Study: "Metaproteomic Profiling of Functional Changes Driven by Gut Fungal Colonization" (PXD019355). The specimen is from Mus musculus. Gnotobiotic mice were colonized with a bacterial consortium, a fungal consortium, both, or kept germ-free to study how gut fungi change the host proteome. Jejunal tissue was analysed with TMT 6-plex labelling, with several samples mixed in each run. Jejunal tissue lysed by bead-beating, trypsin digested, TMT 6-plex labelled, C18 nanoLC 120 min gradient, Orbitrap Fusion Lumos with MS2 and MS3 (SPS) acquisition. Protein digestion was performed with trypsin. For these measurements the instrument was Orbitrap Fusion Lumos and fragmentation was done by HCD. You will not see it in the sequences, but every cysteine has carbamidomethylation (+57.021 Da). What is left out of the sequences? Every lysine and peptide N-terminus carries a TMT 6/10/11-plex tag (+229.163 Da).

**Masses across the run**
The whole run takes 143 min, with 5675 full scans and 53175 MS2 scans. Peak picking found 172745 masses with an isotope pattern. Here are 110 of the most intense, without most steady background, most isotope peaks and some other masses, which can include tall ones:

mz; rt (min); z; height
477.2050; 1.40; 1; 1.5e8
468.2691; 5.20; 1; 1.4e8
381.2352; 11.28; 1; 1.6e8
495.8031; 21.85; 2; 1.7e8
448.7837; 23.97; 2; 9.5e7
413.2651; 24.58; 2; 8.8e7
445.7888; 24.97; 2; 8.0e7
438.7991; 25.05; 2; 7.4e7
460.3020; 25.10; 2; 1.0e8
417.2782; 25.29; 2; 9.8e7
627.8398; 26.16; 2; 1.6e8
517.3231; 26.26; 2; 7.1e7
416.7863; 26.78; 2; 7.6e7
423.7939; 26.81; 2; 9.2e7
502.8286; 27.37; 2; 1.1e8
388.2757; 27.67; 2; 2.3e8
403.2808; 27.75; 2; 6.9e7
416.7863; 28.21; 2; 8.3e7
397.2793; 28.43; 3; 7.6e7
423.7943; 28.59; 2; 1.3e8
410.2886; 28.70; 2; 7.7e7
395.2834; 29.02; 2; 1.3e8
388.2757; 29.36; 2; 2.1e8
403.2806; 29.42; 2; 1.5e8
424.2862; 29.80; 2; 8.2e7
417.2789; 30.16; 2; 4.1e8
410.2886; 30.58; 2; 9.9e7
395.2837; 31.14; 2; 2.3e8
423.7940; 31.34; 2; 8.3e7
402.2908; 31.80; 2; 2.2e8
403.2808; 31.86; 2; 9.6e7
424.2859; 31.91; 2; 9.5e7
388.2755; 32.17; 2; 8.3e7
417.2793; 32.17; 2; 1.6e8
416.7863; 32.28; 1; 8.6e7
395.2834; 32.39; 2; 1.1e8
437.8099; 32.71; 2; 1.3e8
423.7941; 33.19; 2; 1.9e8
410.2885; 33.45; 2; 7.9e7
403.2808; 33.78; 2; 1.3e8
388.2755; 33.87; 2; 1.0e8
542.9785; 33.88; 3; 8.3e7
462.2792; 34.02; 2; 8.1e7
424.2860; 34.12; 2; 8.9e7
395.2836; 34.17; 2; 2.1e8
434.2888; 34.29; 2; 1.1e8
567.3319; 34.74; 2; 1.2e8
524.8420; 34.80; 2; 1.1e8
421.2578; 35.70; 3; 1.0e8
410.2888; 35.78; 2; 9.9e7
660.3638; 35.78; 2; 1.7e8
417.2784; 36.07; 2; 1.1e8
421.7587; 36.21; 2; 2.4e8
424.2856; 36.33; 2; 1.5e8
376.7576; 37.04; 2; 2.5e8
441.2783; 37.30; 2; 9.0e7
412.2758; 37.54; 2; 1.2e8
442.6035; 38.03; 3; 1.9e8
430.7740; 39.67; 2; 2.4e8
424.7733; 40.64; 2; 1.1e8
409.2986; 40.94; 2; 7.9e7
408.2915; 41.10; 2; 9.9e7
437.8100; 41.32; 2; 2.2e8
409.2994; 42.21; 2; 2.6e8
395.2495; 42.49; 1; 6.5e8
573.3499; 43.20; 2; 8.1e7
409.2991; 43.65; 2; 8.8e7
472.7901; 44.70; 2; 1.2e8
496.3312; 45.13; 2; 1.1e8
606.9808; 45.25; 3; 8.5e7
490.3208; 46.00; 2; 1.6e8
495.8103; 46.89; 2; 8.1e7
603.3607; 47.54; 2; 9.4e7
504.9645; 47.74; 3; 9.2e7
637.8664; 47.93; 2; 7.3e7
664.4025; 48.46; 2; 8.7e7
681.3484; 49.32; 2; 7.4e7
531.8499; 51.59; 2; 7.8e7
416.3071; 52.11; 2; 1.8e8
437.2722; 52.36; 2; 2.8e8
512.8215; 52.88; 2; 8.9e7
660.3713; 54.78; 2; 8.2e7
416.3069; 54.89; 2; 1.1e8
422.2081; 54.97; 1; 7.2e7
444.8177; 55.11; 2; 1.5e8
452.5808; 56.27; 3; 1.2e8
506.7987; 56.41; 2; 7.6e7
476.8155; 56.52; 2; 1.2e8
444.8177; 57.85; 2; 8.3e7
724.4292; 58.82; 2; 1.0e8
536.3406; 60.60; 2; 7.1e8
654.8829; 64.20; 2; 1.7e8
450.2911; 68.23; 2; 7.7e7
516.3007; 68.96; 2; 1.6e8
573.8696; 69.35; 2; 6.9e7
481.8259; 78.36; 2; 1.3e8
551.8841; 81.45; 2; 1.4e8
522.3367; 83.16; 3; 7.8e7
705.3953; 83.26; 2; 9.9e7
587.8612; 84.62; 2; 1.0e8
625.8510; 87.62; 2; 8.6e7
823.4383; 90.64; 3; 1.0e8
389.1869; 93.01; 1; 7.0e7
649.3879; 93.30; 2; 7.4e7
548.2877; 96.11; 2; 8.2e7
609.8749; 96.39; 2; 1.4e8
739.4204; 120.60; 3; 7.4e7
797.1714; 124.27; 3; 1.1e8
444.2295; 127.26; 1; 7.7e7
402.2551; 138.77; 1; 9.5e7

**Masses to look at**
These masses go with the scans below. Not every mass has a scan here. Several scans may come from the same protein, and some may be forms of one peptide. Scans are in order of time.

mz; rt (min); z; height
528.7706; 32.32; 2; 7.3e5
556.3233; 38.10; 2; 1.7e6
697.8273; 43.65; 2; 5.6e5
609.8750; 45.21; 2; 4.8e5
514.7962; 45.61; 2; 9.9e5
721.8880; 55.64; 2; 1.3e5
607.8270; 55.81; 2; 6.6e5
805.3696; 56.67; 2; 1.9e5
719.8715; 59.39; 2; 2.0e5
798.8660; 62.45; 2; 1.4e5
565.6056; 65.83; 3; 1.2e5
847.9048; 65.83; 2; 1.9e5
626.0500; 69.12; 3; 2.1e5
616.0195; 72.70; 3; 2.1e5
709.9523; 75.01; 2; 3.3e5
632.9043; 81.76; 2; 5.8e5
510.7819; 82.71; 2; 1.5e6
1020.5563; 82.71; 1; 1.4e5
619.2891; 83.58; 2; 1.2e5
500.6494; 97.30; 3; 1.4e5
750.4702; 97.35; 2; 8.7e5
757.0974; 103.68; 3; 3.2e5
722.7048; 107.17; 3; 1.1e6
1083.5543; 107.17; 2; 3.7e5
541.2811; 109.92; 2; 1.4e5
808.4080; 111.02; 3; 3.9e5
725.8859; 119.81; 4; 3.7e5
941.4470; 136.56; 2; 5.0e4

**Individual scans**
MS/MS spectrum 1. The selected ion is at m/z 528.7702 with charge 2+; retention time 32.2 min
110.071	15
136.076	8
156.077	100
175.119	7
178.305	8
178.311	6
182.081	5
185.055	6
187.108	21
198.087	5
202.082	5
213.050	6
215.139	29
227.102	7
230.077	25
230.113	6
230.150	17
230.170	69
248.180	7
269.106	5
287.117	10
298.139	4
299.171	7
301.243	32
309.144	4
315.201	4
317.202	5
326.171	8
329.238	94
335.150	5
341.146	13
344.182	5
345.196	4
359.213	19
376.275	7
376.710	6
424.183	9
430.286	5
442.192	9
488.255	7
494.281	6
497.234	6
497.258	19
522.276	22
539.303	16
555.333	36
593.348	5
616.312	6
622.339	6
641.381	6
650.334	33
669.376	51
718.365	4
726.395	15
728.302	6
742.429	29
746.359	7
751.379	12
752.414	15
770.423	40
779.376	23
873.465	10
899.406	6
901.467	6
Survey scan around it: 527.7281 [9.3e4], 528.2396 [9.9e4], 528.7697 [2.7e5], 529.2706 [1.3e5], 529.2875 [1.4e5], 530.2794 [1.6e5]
Annotation:
- 156.08: y1
- 287.12: y2
- 728.30: y6
- 329.24: b1
- 555.33: b3
- 669.38: b4
- 770.42: b5
- 901.47: b6
- 269.11: y2-H2O
- 752.41: b5-H2O
- 301.24: a1
- 641.38: a4
- 742.43: a5
- 873.47: a6
- 227.10: internal PE
- 341.15: internal PEN
- 442.19: internal PENT
- 110.07: H immonium
- 230.17: intact tag
Best hit: VPENTMH
Assignment confidence: 95%
Also possible: nothing close

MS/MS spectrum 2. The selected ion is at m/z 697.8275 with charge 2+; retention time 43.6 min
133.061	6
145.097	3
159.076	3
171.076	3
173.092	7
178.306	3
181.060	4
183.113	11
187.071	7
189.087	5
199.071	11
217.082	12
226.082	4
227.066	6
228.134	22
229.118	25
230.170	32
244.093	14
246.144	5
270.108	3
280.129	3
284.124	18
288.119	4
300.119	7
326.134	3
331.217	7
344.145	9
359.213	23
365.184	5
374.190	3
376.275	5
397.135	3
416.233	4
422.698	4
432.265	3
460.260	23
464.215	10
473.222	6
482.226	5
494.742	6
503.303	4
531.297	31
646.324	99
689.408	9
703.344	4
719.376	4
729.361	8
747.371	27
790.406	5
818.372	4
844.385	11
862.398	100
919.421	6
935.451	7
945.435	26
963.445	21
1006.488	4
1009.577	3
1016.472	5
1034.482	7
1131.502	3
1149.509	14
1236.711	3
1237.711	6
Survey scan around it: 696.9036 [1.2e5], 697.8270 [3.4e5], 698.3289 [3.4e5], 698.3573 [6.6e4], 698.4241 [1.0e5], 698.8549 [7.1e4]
Annotation:
- 246.14: y2
- 359.21: b1
- 460.26: b2
- 531.30: b3
- 646.32: b4
- 747.37: b5
- 862.40: b6
- 963.45: b7
- 1034.48: b8
- 1149.51: b9
- 228.13: y2-H2O
- 229.12: y2-NH3
- 344.15: y3-NH3
- 729.36: b5-H2O
- 844.39: b6-H2O
- 945.44: b7-H2O
- 1016.47: b8-H2O
- 1131.50: b9-H2O
- 331.22: a1
- 432.27: a2
- 503.30: a3
- 719.38: a5
- 935.45: a7
- 1006.49: a8
- 145.10: internal TA-CO
- 159.08: internal AD-CO
- 173.09: internal TA
- 187.07: internal AD
- 189.09: internal DT-CO
- 199.07: internal DT-H2O
- 217.08: internal DT
- 244.09: internal DQ
- 270.11: internal TAD-H2O
- 288.12: internal TAD
- 230.17: intact tag
Best hit: ETADTDTADQV
Assignment confidence: 99%
Also possible: nothing close

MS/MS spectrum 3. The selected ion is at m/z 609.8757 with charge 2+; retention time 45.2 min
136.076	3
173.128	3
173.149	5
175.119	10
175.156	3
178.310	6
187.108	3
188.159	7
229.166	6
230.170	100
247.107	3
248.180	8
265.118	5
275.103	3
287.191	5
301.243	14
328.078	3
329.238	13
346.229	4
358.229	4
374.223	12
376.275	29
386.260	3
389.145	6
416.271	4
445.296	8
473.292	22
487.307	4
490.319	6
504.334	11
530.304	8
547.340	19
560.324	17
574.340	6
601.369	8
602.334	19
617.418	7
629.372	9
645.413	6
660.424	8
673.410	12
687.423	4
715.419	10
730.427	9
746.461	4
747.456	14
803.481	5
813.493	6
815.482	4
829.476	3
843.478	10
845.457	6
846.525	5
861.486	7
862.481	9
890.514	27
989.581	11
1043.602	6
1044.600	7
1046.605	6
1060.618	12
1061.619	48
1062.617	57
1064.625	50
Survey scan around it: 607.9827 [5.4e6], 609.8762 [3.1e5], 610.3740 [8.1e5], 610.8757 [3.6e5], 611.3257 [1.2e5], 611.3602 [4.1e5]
Annotation:
- 376.28: y1
- 504.33: y2
- 617.42: y3
- 746.46: y4
- 803.48: y5
- 890.51: y6
- 329.24: b1
- 416.27: b2
- 473.29: b3
- 602.33: b4
- 715.42: b5
- 843.48: b6
- 487.31: y2-NH3
- 301.24: a1
- 445.30: a3
- 574.34: a4
- 687.42: a5
- 815.48: a6
- 601.37: prec-NH3^2+
- 230.17: intact tag
Best hit: VSGEIQK
Assignment confidence: 99%
Also possible: nothing close

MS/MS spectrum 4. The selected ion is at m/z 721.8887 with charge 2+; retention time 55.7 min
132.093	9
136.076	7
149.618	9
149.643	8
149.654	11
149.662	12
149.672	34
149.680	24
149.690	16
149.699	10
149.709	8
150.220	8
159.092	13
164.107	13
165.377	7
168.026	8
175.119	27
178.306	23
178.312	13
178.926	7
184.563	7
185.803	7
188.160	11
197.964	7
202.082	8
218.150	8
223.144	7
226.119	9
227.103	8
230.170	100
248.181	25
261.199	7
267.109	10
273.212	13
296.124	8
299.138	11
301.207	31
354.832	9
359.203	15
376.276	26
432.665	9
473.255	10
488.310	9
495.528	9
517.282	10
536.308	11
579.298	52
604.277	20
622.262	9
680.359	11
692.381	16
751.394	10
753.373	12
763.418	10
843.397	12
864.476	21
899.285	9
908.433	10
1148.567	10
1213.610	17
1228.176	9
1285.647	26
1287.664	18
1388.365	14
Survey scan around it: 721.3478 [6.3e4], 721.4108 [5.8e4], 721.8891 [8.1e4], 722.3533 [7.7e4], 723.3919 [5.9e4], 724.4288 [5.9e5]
Annotation:
- 376.28: y1
- 536.31: y2
- 680.36: y4
- 751.39: y5
- 864.48: y6
- 301.21: b1
- 579.30: b3
- 692.38: b4
- 763.42: b5
- 273.21: a1
- 136.08: Y immonium
- 230.17: intact tag
Best hit: AYDLAGSCK
Assignment confidence: 99%
Also possible: nothing close

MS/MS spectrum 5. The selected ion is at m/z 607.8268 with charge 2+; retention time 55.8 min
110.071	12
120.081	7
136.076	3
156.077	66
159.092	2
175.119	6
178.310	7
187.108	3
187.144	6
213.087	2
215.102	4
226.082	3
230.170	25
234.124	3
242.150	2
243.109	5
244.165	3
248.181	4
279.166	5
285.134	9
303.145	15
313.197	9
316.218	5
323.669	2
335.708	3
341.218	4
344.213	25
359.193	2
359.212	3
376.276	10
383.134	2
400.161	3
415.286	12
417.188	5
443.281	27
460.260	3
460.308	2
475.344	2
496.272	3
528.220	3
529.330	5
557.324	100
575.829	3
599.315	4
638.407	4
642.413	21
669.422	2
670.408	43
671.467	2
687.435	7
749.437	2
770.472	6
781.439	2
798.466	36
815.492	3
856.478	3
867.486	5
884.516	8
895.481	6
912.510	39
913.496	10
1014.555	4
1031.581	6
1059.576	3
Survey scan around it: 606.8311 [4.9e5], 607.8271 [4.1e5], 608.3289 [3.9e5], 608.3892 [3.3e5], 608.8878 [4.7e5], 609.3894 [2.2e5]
Annotation:
- 156.08: y1
- 303.15: y2
- 417.19: y3
- 344.21: b1
- 443.28: b2
- 557.32: b3
- 670.41: b4
- 798.47: b5
- 912.51: b6
- 1059.58: b7
- 285.13: y2-H2O
- 400.16: y3-NH3
- 528.22: y4-NH3
- 781.44: b5-NH3
- 895.48: b6-NH3
- 316.22: a1
- 415.29: a2
- 529.33: a3
- 642.41: a4
- 770.47: a5
- 884.52: a6
- 1031.58: a7
- 599.32: prec-NH3^2+
- 242.15: internal IQ
- 243.11: internal QN
- 110.07: H immonium
- 120.08: F immonium
- 230.17: intact tag
Best hit: NVNIQNFH
Assignment confidence: 99%
Also possible: nothing close

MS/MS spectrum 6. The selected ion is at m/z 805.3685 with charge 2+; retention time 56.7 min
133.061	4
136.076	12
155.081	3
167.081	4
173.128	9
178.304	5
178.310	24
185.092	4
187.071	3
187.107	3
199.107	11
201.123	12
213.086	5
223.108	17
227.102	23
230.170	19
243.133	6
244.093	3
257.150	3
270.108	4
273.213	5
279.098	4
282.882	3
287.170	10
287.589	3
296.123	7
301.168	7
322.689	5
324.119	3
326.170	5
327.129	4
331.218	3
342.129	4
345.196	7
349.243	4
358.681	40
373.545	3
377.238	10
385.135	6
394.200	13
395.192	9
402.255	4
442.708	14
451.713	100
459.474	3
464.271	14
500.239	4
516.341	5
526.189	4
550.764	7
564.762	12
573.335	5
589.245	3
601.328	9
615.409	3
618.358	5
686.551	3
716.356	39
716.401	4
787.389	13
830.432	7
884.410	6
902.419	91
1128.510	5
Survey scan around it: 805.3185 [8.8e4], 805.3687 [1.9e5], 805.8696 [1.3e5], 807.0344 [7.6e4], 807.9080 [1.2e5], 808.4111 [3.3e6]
Annotation:
- 133.06: y1
- 296.12: y2
- 377.24: b1
- 464.27: b2
- 601.33: b3
- 716.36: b4
- 787.39: b5
- 902.42: b6
- 451.71: b6^2+
- 500.24: b7^2+
- 1128.51: b8
- 564.76: b8^2+
- 279.10: y2-NH3
- 884.41: b6-H2O
- 442.71: b6-H2O^2+
- 349.24: a1
- 573.34: a3
- 185.09: internal DP-CO
- 187.07: internal DA
- 187.11: internal VS
- 199.11: internal PE-CO
- 213.09: internal DP
- 227.10: internal PE
- 324.12: internal DPE-H2O
- 326.17: internal PEV
- 342.13: internal DPE
- 136.08: Y immonium
- 230.17: intact tag
Best hit: FSHDADPEVSYN
Assignment confidence: 99%
Also possible: nothing close

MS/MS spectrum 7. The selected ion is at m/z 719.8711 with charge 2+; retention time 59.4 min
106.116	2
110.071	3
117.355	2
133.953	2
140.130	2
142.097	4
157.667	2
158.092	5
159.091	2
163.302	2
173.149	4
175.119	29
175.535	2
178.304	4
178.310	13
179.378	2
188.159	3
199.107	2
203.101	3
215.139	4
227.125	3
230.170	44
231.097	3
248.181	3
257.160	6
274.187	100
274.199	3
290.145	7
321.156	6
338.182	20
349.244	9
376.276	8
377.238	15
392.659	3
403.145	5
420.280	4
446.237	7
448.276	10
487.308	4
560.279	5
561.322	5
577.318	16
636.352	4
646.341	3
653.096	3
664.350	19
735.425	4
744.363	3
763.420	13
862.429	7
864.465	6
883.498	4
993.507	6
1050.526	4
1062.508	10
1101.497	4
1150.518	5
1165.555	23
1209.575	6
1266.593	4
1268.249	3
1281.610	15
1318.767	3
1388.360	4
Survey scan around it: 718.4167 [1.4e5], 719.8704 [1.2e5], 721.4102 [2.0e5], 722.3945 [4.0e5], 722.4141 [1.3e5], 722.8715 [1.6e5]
Annotation:
- 175.12: y1
- 274.19: y2
- 446.24: y4
- 862.43: y8
- 1062.51: y10
- 377.24: b1
- 448.28: b2
- 577.32: b3
- 664.35: b4
- 763.42: b5
- 864.47: b6
- 993.51: b7
- 1050.53: b8
- 1165.56: b9
- 158.09: y1-NH3
- 257.16: y2-NH3
- 646.34: b4-H2O
- 349.24: a1
- 420.28: a2
- 636.35: a4
- 735.43: a5
- 203.10: internal TE-CO
- 231.10: internal TE
- 403.15: internal TEGD
- 230.17: intact tag
Best hit: FAESVTEGDVR
Assignment confidence: 99%
Also possible: nothing close

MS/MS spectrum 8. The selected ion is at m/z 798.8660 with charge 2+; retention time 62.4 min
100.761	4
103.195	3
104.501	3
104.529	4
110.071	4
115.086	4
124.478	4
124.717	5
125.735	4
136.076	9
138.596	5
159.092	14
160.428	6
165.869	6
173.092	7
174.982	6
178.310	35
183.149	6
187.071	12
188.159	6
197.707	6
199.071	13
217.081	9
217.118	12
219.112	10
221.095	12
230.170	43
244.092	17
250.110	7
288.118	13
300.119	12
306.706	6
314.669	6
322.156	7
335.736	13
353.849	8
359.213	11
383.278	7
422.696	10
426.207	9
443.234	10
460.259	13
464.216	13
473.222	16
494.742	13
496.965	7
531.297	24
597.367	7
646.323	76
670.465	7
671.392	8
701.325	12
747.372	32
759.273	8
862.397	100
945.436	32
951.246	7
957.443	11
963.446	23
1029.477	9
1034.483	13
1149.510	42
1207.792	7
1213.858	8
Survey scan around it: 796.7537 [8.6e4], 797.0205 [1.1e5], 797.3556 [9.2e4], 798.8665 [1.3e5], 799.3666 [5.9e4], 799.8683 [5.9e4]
Relative to scan 2, this peptide measures about 202.08 Da heavier. Recurring here: scan 2's b2, b3, b4, b5, b6, b7, b8 and b9.
Annotation:
- 221.10: y2
- 359.21: b1
- 460.26: b2
- 531.30: b3
- 646.32: b4
- 747.37: b5
- 862.40: b6
- 963.45: b7
- 1034.48: b8
- 1149.51: b9
- 945.44: b7-H2O
- 173.09: internal TA
- 187.07: internal AD
- 199.07: internal DT-H2O
- 217.08: internal DT
- 244.09: internal DQ
- 288.12: internal TAD
- 230.17: intact tag
Best hit: ETADTDTADQVMA
Assignment confidence: 99%
Also possible: nothing close

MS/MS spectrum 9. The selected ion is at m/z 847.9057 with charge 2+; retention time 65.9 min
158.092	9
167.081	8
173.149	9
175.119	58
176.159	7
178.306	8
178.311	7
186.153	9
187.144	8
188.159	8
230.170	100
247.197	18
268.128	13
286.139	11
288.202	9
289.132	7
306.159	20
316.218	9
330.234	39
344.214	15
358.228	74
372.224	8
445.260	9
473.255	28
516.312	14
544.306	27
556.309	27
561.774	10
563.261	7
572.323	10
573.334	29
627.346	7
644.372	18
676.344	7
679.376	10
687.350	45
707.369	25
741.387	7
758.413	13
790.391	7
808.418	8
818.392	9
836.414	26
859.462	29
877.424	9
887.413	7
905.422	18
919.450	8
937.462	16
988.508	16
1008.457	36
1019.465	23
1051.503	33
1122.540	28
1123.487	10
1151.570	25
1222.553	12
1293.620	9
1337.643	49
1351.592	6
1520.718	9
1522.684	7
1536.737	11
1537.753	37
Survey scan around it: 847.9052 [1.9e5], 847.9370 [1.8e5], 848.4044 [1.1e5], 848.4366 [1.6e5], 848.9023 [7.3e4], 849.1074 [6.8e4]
Annotation:
- 175.12: y1
- 306.16: y2
- 563.26: y4
- 676.34: y5
- 790.39: y6
- 877.42: y7
- 1008.46: y8
- 1123.49: y9
- 1222.55: y10
- 1351.59: y11
- 344.21: b1
- 473.26: b2
- 572.32: b3
- 687.35: b4
- 818.39: b5
- 905.42: b6
- 1019.47: b7
- 158.09: y1-NH3
- 289.13: y2-NH3
- 887.41: b6-H2O
- 316.22: a1
- 445.26: a2
- 230.17: intact tag
Best hit: NEVDMSNIQEMR
Assignment confidence: 99%
Also possible: nothing close

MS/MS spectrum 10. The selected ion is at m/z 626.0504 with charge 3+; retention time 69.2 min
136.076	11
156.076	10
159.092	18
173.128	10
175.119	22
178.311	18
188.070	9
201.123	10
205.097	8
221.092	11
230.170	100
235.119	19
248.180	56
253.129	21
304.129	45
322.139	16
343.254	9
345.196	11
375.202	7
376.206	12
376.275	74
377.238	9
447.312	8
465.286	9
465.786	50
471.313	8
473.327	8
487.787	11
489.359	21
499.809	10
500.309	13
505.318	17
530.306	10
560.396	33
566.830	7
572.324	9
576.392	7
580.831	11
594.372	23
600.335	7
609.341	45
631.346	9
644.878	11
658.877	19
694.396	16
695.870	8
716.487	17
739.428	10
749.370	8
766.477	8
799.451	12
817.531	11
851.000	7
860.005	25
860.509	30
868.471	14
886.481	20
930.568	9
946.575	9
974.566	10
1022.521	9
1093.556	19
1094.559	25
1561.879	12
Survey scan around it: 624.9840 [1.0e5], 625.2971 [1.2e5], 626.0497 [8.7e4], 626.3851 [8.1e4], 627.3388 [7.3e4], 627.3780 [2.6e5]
Annotation:
- 376.28: y1
- 489.36: y2
- 560.40: y3
- 716.49: y5
- 817.53: y6
- 946.58: y7
- 766.48: y10^2+
- 345.20: b1
- 930.57: b4
- 465.79: b4^2+
- 530.31: b5^2+
- 580.83: b6^2+
- 609.34: b7^2+
- 658.88: b8^2+
- 694.40: b9^2+
- 600.34: b7-H2O^2+
- 230.17: intact tag
Best hit: DKLDETGVALK
Assignment confidence: 99%
Also possible: nothing close

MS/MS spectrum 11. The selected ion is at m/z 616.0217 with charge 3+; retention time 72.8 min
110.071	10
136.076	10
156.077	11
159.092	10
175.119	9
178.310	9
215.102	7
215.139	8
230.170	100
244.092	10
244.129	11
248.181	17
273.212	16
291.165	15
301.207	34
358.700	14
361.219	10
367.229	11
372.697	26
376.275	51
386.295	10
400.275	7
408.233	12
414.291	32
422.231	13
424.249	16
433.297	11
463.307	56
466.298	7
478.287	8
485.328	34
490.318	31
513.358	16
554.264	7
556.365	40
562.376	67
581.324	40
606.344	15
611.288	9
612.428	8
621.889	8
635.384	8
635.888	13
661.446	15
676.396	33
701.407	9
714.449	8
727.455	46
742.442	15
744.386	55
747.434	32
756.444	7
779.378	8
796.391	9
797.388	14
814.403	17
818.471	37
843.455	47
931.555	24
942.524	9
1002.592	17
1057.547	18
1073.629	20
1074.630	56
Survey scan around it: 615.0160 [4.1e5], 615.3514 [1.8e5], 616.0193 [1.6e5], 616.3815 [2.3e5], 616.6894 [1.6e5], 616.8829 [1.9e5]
Annotation:
- 376.28: y1
- 463.31: y2
- 562.38: y3
- 661.45: y4
- 367.23: b1
- 466.30: b2
- 581.32: b3
- 291.17: b3^2+
- 744.39: b4
- 372.70: b4^2+
- 843.46: b5
- 422.23: b5^2+
- 942.52: b6
- 1057.55: b7
- 110.07: H immonium
- 136.08: Y immonium
- 230.17: intact tag
Best hit: HVDYVVDQVVSK
Assignment confidence: 99%
Also possible: nothing close

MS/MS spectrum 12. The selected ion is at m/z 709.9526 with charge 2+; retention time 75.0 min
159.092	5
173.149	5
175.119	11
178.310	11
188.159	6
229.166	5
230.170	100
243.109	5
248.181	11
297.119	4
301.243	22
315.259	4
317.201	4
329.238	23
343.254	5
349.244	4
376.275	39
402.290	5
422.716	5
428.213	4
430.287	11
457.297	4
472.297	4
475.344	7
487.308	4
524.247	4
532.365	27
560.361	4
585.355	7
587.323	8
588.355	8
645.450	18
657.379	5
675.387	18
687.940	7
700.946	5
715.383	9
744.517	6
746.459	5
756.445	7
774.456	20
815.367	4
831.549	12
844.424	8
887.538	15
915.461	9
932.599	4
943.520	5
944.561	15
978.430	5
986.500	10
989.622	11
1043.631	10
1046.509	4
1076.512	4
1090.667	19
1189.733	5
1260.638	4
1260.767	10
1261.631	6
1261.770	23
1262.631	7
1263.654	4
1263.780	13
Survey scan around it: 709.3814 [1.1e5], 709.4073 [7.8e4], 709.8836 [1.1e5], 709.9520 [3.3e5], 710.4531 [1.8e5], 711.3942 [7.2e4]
Annotation:
- 376.28: y1
- 475.34: y2
- 532.37: y3
- 645.45: y4
- 744.52: y5
- 831.55: y6
- 932.60: y7
- 989.62: y8
- 1090.67: y9
- 329.24: b1
- 430.29: b2
- 487.31: b3
- 588.36: b4
- 675.39: b5
- 774.46: b6
- 887.54: b7
- 944.56: b8
- 1043.63: b9
- 657.38: b5-H2O
- 756.45: b6-H2O
- 301.24: a1
- 402.29: a2
- 560.36: a4
- 746.46: a6
- 700.95: prec-H2O^2+
- 230.17: intact tag
Best hit: VTGTSVLGVK
Assignment confidence: 99%
Also possible: nothing close

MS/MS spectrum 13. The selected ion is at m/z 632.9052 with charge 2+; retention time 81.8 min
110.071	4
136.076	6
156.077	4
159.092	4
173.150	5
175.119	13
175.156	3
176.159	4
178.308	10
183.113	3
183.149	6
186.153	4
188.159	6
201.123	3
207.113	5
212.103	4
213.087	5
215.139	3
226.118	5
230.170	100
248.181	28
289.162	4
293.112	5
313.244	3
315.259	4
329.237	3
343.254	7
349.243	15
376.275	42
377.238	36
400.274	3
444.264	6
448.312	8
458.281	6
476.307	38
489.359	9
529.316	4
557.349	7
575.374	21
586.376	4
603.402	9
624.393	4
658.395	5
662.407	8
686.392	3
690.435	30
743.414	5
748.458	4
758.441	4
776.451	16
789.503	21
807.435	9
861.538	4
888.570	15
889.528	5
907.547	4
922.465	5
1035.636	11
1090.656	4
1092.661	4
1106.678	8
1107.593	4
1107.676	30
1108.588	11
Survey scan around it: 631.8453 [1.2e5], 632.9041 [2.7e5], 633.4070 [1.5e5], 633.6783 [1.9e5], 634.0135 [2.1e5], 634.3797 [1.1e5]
Annotation:
- 376.28: y1
- 489.36: y2
- 603.40: y3
- 690.44: y4
- 789.50: y5
- 888.57: y6
- 377.24: b1
- 476.31: b2
- 575.37: b3
- 662.41: b4
- 776.45: b5
- 889.53: b6
- 586.38: y3-NH3
- 758.44: b5-H2O
- 349.24: a1
- 448.31: a2
- 748.46: a5
- 861.54: a6
- 624.39: prec-NH3^2+
- 230.17: intact tag
Best hit: FVVSNLK
Assignment confidence: 99%
Also possible: nothing close

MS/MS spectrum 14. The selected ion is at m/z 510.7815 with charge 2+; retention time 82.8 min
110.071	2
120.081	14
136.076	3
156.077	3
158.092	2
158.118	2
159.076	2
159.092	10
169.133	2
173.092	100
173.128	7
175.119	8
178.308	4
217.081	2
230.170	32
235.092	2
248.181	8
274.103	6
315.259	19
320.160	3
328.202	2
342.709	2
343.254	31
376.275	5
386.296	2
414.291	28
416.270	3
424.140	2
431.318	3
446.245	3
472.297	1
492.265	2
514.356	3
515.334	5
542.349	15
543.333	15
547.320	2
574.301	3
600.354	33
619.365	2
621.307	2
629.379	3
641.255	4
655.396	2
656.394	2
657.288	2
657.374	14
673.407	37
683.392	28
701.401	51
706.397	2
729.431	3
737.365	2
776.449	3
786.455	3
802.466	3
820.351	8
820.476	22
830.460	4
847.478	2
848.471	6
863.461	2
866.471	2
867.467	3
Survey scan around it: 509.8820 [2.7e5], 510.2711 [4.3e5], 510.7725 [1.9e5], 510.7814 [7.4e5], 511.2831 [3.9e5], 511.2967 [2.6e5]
Annotation:
- 173.09: y2
- 320.16: y3
- 343.25: b1
- 414.29: b2
- 543.33: b3
- 600.35: b4
- 701.40: b5
- 848.47: b6
- 683.39: b5-H2O
- 830.46: b6-H2O
- 315.26: a1
- 386.30: a2
- 515.33: a3
- 673.41: a5
- 820.48: a6
- 159.08: internal GT
- 120.08: F immonium
- 230.17: intact tag
Best hit: IAEGTFPG
Assignment confidence: 98%
Also possible: nothing close

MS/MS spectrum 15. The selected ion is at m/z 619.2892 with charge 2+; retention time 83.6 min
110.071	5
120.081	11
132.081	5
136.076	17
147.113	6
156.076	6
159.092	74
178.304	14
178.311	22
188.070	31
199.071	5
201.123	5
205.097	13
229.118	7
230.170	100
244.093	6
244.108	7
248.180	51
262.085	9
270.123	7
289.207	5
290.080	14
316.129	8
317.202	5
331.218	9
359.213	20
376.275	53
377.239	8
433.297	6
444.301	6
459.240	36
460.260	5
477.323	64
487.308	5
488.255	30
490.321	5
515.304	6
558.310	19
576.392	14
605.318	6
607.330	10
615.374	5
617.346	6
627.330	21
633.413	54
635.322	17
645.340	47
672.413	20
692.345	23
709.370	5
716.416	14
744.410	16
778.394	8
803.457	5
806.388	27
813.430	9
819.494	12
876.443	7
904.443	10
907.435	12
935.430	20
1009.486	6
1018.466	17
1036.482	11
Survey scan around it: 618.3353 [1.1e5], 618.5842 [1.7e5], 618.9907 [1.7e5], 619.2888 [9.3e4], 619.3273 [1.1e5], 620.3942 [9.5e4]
Annotation:
- 205.10: y1
- 459.24: b3
- 558.31: b4
- 645.34: b5
- 744.41: b6
- 904.44: b7
- 316.13: y2-H2O
- 627.33: b5-H2O
- 617.35: a5
- 716.42: a6
- 876.44: a7
- 159.09: W immonium
- 230.17: intact tag
Best hit: GGDVSVCEW
Assignment confidence: 99%
Also possible: nothing close

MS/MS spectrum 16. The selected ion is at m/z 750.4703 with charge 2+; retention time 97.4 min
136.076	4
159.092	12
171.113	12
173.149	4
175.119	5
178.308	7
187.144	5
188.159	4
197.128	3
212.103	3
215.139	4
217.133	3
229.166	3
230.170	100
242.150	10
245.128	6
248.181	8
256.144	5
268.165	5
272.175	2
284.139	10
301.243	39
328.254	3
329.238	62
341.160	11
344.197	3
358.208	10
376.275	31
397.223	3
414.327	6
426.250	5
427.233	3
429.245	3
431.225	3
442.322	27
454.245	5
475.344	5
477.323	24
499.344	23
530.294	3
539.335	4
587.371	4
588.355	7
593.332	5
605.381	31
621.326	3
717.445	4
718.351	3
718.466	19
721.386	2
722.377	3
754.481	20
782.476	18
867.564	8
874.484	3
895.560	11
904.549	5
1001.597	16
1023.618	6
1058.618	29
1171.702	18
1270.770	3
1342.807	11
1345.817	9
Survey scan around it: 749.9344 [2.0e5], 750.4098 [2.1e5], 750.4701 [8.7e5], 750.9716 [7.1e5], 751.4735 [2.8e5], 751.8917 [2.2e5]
Annotation:
- 376.28: y1
- 477.32: y2
- 605.38: y3
- 718.47: y4
- 904.55: y5
- 1001.60: y6
- 1058.62: y7
- 1171.70: y8
- 329.24: b1
- 442.32: b2
- 499.34: b3
- 782.48: b5
- 895.56: b6
- 1023.62: b7
- 587.37: y3-H2O
- 588.36: y3-NH3
- 301.24: a1
- 414.33: a2
- 754.48: a5
- 867.56: a6
- 171.11: internal IG
- 242.15: internal IQ
- 256.14: internal PW-CO
- 268.17: internal IGP
- 284.14: internal PW
- 341.16: internal GPW
- 397.22: internal PWI
- 454.25: internal IGPW
- 159.09: W immonium
- 230.17: intact tag
Best hit: VIGPWIQTK
Assignment confidence: 99%
Also possible: nothing close

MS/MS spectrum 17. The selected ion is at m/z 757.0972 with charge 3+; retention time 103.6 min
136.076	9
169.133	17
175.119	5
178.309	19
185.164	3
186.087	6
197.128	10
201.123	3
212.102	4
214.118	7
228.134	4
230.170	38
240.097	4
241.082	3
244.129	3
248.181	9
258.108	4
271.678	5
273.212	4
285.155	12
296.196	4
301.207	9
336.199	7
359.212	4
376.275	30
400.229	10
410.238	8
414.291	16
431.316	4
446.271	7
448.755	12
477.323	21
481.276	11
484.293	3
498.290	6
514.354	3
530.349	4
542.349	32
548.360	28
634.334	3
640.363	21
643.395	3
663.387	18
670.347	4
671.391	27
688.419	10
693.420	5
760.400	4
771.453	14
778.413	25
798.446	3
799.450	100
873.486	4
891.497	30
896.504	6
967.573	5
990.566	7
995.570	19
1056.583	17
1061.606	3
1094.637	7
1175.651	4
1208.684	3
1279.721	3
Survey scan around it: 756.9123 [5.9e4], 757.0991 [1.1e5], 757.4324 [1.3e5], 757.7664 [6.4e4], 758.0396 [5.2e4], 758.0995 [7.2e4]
Annotation:
- 376.28: y1
- 477.32: y2
- 548.36: y3
- 663.39: y4
- 778.41: y5
- 891.50: y6
- 990.57: y7
- 1061.61: y8
- 1175.65: y9
- 301.21: b1
- 414.29: b2
- 542.35: b3
- 671.39: b4
- 799.45: b5
- 896.50: b6
- 995.57: b7
- 1094.64: b8
- 1208.68: b9
- 1279.72: b10
- 530.35: y3-H2O
- 760.40: y5-H2O
- 873.49: y6-H2O
- 273.21: a1
- 514.35: a3
- 643.40: a4
- 771.45: a5
- 967.57: a7
- 169.13: internal PV-CO
- 186.09: internal NA
- 197.13: internal PV
- 214.12: internal VN
- 240.10: internal QE-H2O
- 258.11: internal QE
- 285.16: internal VNA
- 296.20: internal PVV
- 410.24: internal PVVN
- 481.28: internal PVVNA
- 230.17: intact tag
Best hit: ALQEQPVVNAVIDDATK
Assignment confidence: 99%
Also possible: nothing close

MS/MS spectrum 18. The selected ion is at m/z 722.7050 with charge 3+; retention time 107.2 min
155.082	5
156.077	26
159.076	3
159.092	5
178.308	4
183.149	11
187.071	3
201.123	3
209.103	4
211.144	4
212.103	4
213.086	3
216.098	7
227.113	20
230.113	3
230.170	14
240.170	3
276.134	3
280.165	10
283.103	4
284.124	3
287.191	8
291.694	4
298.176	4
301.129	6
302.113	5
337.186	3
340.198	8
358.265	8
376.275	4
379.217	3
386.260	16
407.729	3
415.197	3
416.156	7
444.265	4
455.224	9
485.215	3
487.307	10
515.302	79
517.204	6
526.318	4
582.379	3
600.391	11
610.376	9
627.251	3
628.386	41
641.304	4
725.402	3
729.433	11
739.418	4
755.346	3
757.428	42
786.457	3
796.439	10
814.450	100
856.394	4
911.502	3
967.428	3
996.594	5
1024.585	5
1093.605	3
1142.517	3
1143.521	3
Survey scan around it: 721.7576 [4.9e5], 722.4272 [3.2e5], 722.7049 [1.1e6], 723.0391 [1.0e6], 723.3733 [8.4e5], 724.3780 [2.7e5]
Annotation:
- 156.08: y1
- 227.11: y2
- 340.20: y3
- 455.22: y4
- 641.30: y5
- 755.35: y6
- 856.39: y7
- 1142.52: y10
- 287.19: b1
- 386.26: b2
- 515.30: b3
- 628.39: b4
- 757.43: b5
- 814.45: b6
- 911.50: b7
- 1024.59: b8
- 209.10: y2-H2O
- 967.43: y8-NH3
- 610.38: b4-H2O
- 739.42: b5-H2O
- 796.44: b6-H2O
- 1093.61: b9-H2O
- 358.27: a2
- 487.31: a3
- 600.39: a4
- 729.43: a5
- 786.46: a6
- 996.59: a8
- 155.08: internal GP
- 159.08: internal SA
- 183.15: internal PL-CO
- 187.07: internal EG
- 201.12: internal LS
- 211.14: internal PL
- 212.10: internal QT-H2O
- 216.10: internal TN
- 230.11: internal QT
- 280.17: internal PLS-H2O
- 284.12: internal EGP
- 298.18: internal PLS
- 301.13: internal NW
- 302.11: internal WD
- 415.20: internal WDI
- 416.16: internal NWD
- 517.20: internal TNWD
- 159.09: W immonium
- 230.17: intact tag
- 1143.52: y10 13C
Best hit: GVEIEGPLSAQTNWDIAH
Assignment confidence: 99%
Also possible: nothing close

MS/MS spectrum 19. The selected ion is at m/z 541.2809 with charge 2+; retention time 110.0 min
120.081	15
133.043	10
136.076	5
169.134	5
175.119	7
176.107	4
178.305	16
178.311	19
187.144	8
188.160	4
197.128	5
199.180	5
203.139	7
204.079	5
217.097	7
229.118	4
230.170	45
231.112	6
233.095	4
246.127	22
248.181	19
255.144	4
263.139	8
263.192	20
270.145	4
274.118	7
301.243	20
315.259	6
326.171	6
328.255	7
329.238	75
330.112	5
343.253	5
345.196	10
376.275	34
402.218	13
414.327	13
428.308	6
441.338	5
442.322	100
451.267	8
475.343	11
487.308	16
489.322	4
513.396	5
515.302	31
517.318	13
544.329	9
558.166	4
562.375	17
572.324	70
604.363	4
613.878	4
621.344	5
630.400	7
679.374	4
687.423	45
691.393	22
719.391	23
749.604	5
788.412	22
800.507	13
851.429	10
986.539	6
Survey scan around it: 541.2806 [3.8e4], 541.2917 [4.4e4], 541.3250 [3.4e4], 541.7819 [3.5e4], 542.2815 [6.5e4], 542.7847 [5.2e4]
Annotation:
- 203.14: y2
- 345.20: b1
- 402.22: b2
- 515.30: b3
- 572.32: b4
- 719.39: b5
- 487.31: a3
- 544.33: a4
- 691.39: a5
- 120.08: F immonium
- 133.04: C(cam) immonium
- 230.17: intact tag
Best hit: DGLGFCAL
Assignment confidence: 98%
Also possible: nothing close

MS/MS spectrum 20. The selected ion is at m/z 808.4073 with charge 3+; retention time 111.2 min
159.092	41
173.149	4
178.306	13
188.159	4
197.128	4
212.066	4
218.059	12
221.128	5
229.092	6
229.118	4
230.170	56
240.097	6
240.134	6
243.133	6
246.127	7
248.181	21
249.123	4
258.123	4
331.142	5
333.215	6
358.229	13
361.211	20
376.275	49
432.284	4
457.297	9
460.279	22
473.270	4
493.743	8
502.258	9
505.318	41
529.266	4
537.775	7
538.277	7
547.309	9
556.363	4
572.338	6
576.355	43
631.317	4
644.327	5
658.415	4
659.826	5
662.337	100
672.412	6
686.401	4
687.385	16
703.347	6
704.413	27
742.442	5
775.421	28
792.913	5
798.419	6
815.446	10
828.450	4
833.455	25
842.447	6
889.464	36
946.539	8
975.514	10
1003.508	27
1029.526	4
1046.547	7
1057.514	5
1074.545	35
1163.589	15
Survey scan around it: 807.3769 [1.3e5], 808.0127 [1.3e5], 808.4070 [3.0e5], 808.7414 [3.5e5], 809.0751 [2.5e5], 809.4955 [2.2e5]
Annotation:
- 376.28: y1
- 505.32: y2
- 576.36: y3
- 704.41: y4
- 833.46: y5
- 946.54: y6
- 1163.59: y8
- 361.21: b1
- 460.28: b2
- 547.31: b3
- 662.34: b4
- 775.42: b5
- 889.46: b6
- 1003.51: b7
- 1074.55: b8
- 686.40: y4-H2O
- 687.39: y4-NH3
- 815.45: y5-H2O
- 644.33: b4-H2O
- 1057.51: b8-NH3
- 333.22: a1
- 432.28: a2
- 975.51: a7
- 1046.55: a8
- 218.06: internal GC
- 229.09: internal NN
- 229.12: internal DI
- 243.13: internal LE
- 258.12: internal AW
- 331.14: internal GCL
- 159.09: W immonium
- 230.17: intact tag
Best hit: MVSDINNAWGCLEQAEK
Assignment confidence: 99%
Also possible: nothing close

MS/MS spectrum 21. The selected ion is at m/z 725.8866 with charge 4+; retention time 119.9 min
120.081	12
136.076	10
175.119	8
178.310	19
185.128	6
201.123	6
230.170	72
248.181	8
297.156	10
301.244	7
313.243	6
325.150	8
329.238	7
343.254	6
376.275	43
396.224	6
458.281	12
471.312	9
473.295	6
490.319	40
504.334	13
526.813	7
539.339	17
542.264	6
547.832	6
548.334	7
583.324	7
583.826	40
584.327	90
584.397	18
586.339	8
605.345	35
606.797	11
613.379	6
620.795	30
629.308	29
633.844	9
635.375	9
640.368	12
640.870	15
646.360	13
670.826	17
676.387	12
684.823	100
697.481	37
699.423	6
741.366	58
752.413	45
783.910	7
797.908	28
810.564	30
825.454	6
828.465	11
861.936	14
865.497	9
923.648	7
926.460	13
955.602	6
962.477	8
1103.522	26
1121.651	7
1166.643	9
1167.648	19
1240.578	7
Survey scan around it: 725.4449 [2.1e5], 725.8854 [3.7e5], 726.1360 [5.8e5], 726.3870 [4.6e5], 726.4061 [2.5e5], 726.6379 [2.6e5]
Annotation:
- 376.28: y1
- 490.32: y2
- 605.35: y3
- 752.41: y4
- 865.50: y5
- 343.25: b1
- 458.28: b2
- 586.34: b3
- 699.42: b4
- 828.47: b5
- 1103.52: b7
- 1240.58: b8
- 620.80: b8^2+
- 684.82: b9^2+
- 741.37: b10^2+
- 797.91: b11^2+
- 861.94: b12^2+
- 926.46: b13^2+
- 473.30: y2-NH3
- 185.13: internal AL
- 120.08: F immonium
- 230.17: intact tag
Best hit: IDQLECDHQLIQEALIFDNK
Assignment confidence: 99%
Also possible: nothing close

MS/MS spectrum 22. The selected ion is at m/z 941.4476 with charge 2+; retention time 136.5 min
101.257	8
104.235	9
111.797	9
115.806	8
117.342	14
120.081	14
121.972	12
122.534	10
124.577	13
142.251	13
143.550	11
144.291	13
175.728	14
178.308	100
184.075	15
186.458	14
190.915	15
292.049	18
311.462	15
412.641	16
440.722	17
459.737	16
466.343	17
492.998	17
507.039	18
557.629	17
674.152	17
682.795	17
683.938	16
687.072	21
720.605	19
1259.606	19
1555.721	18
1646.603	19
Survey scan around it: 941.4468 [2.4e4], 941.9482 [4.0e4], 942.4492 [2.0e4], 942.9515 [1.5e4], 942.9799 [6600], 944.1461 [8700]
Annotation: no assignments
Best hit: not identified

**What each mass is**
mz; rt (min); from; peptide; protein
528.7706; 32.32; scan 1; VPENTMH; Actn1
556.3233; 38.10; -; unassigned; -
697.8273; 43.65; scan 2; ETADTDTADQV; Actn1
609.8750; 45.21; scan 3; VSGEIQK; Ifi35
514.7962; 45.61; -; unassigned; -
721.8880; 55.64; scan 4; AYDLAGSCK; Top2b
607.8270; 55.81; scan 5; NVNIQNFH; Actn1 (or a close relative)
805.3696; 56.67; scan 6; FSHDADPEVSYN; Psmd2
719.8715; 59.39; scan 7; FAESVTEGDVR; Dlst
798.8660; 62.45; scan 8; ETADTDTADQVMA; Actn1
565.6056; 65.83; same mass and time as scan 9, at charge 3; NEVDMSNIQEMR; Dlst
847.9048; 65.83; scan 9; NEVDMSNIQEMR; Dlst
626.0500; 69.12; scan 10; DKLDETGVALK; Top2b
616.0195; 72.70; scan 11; HVDYVVDQVVSK; Top2b
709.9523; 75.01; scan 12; VTGTSVLGVK; Psmb4
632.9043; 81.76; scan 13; FVVSNLK; Ifi35
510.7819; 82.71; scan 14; IAEGTFPG; Cox6b1
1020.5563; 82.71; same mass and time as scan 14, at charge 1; IAEGTFPG; Cox6b1
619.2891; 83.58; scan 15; GGDVSVCEW; Cox6b1
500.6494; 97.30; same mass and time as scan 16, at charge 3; VIGPWIQTK; Actn1
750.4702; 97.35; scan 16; VIGPWIQTK; Actn1
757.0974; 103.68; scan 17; ALQEQPVVNAVIDDATK; Dlst
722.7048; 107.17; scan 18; GVEIEGPLSAQTNWDIAH; Psmb4
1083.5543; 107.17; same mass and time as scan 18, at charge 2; GVEIEGPLSAQTNWDIAH; Psmb4
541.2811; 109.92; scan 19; DGLGFCAL; Actn1
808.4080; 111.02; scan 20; MVSDINNAWGCLEQAEK; Actn1
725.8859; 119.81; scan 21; IDQLECDHQLIQEALIFDNK; Actn1
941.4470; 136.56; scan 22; unassigned; -

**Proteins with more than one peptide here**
- Scans 1, 2, 5, 8, 16, 19, 20 and 21: 8 peptides of Alpha-actinin-1 (Actn1, Q7TPR4). These scans cover residues 163-170, 175-182, 301-307, 360-376, 641-649, 685-704 and 819-831 of its 892 residues. 1 of the peptides could also come from a close relative.
- Scans 3 and 13: 2 peptides of Interferon-induced 35 kDa protein homolog (Ifi35, Q9D8C4). These scans cover residues 65-71 and 215-221 of its 286 residues.
- Scans 4, 10 and 11: 3 peptides of DNA topoisomerase 2-beta (Top2b, Q64511). These scans cover residues 252-260, 286-296 and 334-345 of its 1612 residues.
- Scans 7, 9 and 17: 3 peptides of Dihydrolipoyllysine-residue succinyltransferase component of 2-oxoglutarate dehydrogenase complex, mitochondrial (Dlst, Q9D2G2). These scans cover residues 79-89, 253-264 and 292-308 of its 454 residues.
- Scans 12 and 18: 2 peptides of Proteasome subunit beta type-4 (Psmb4, P99026). These scans cover residues 51-60 and 241-258 of its 264 residues.
- Scans 14 and 15: 2 peptides of Cytochrome c oxidase subunit 6B1 (Cox6b1, P56391). These scans cover residues 48-56 and 77-84 of its 86 residues.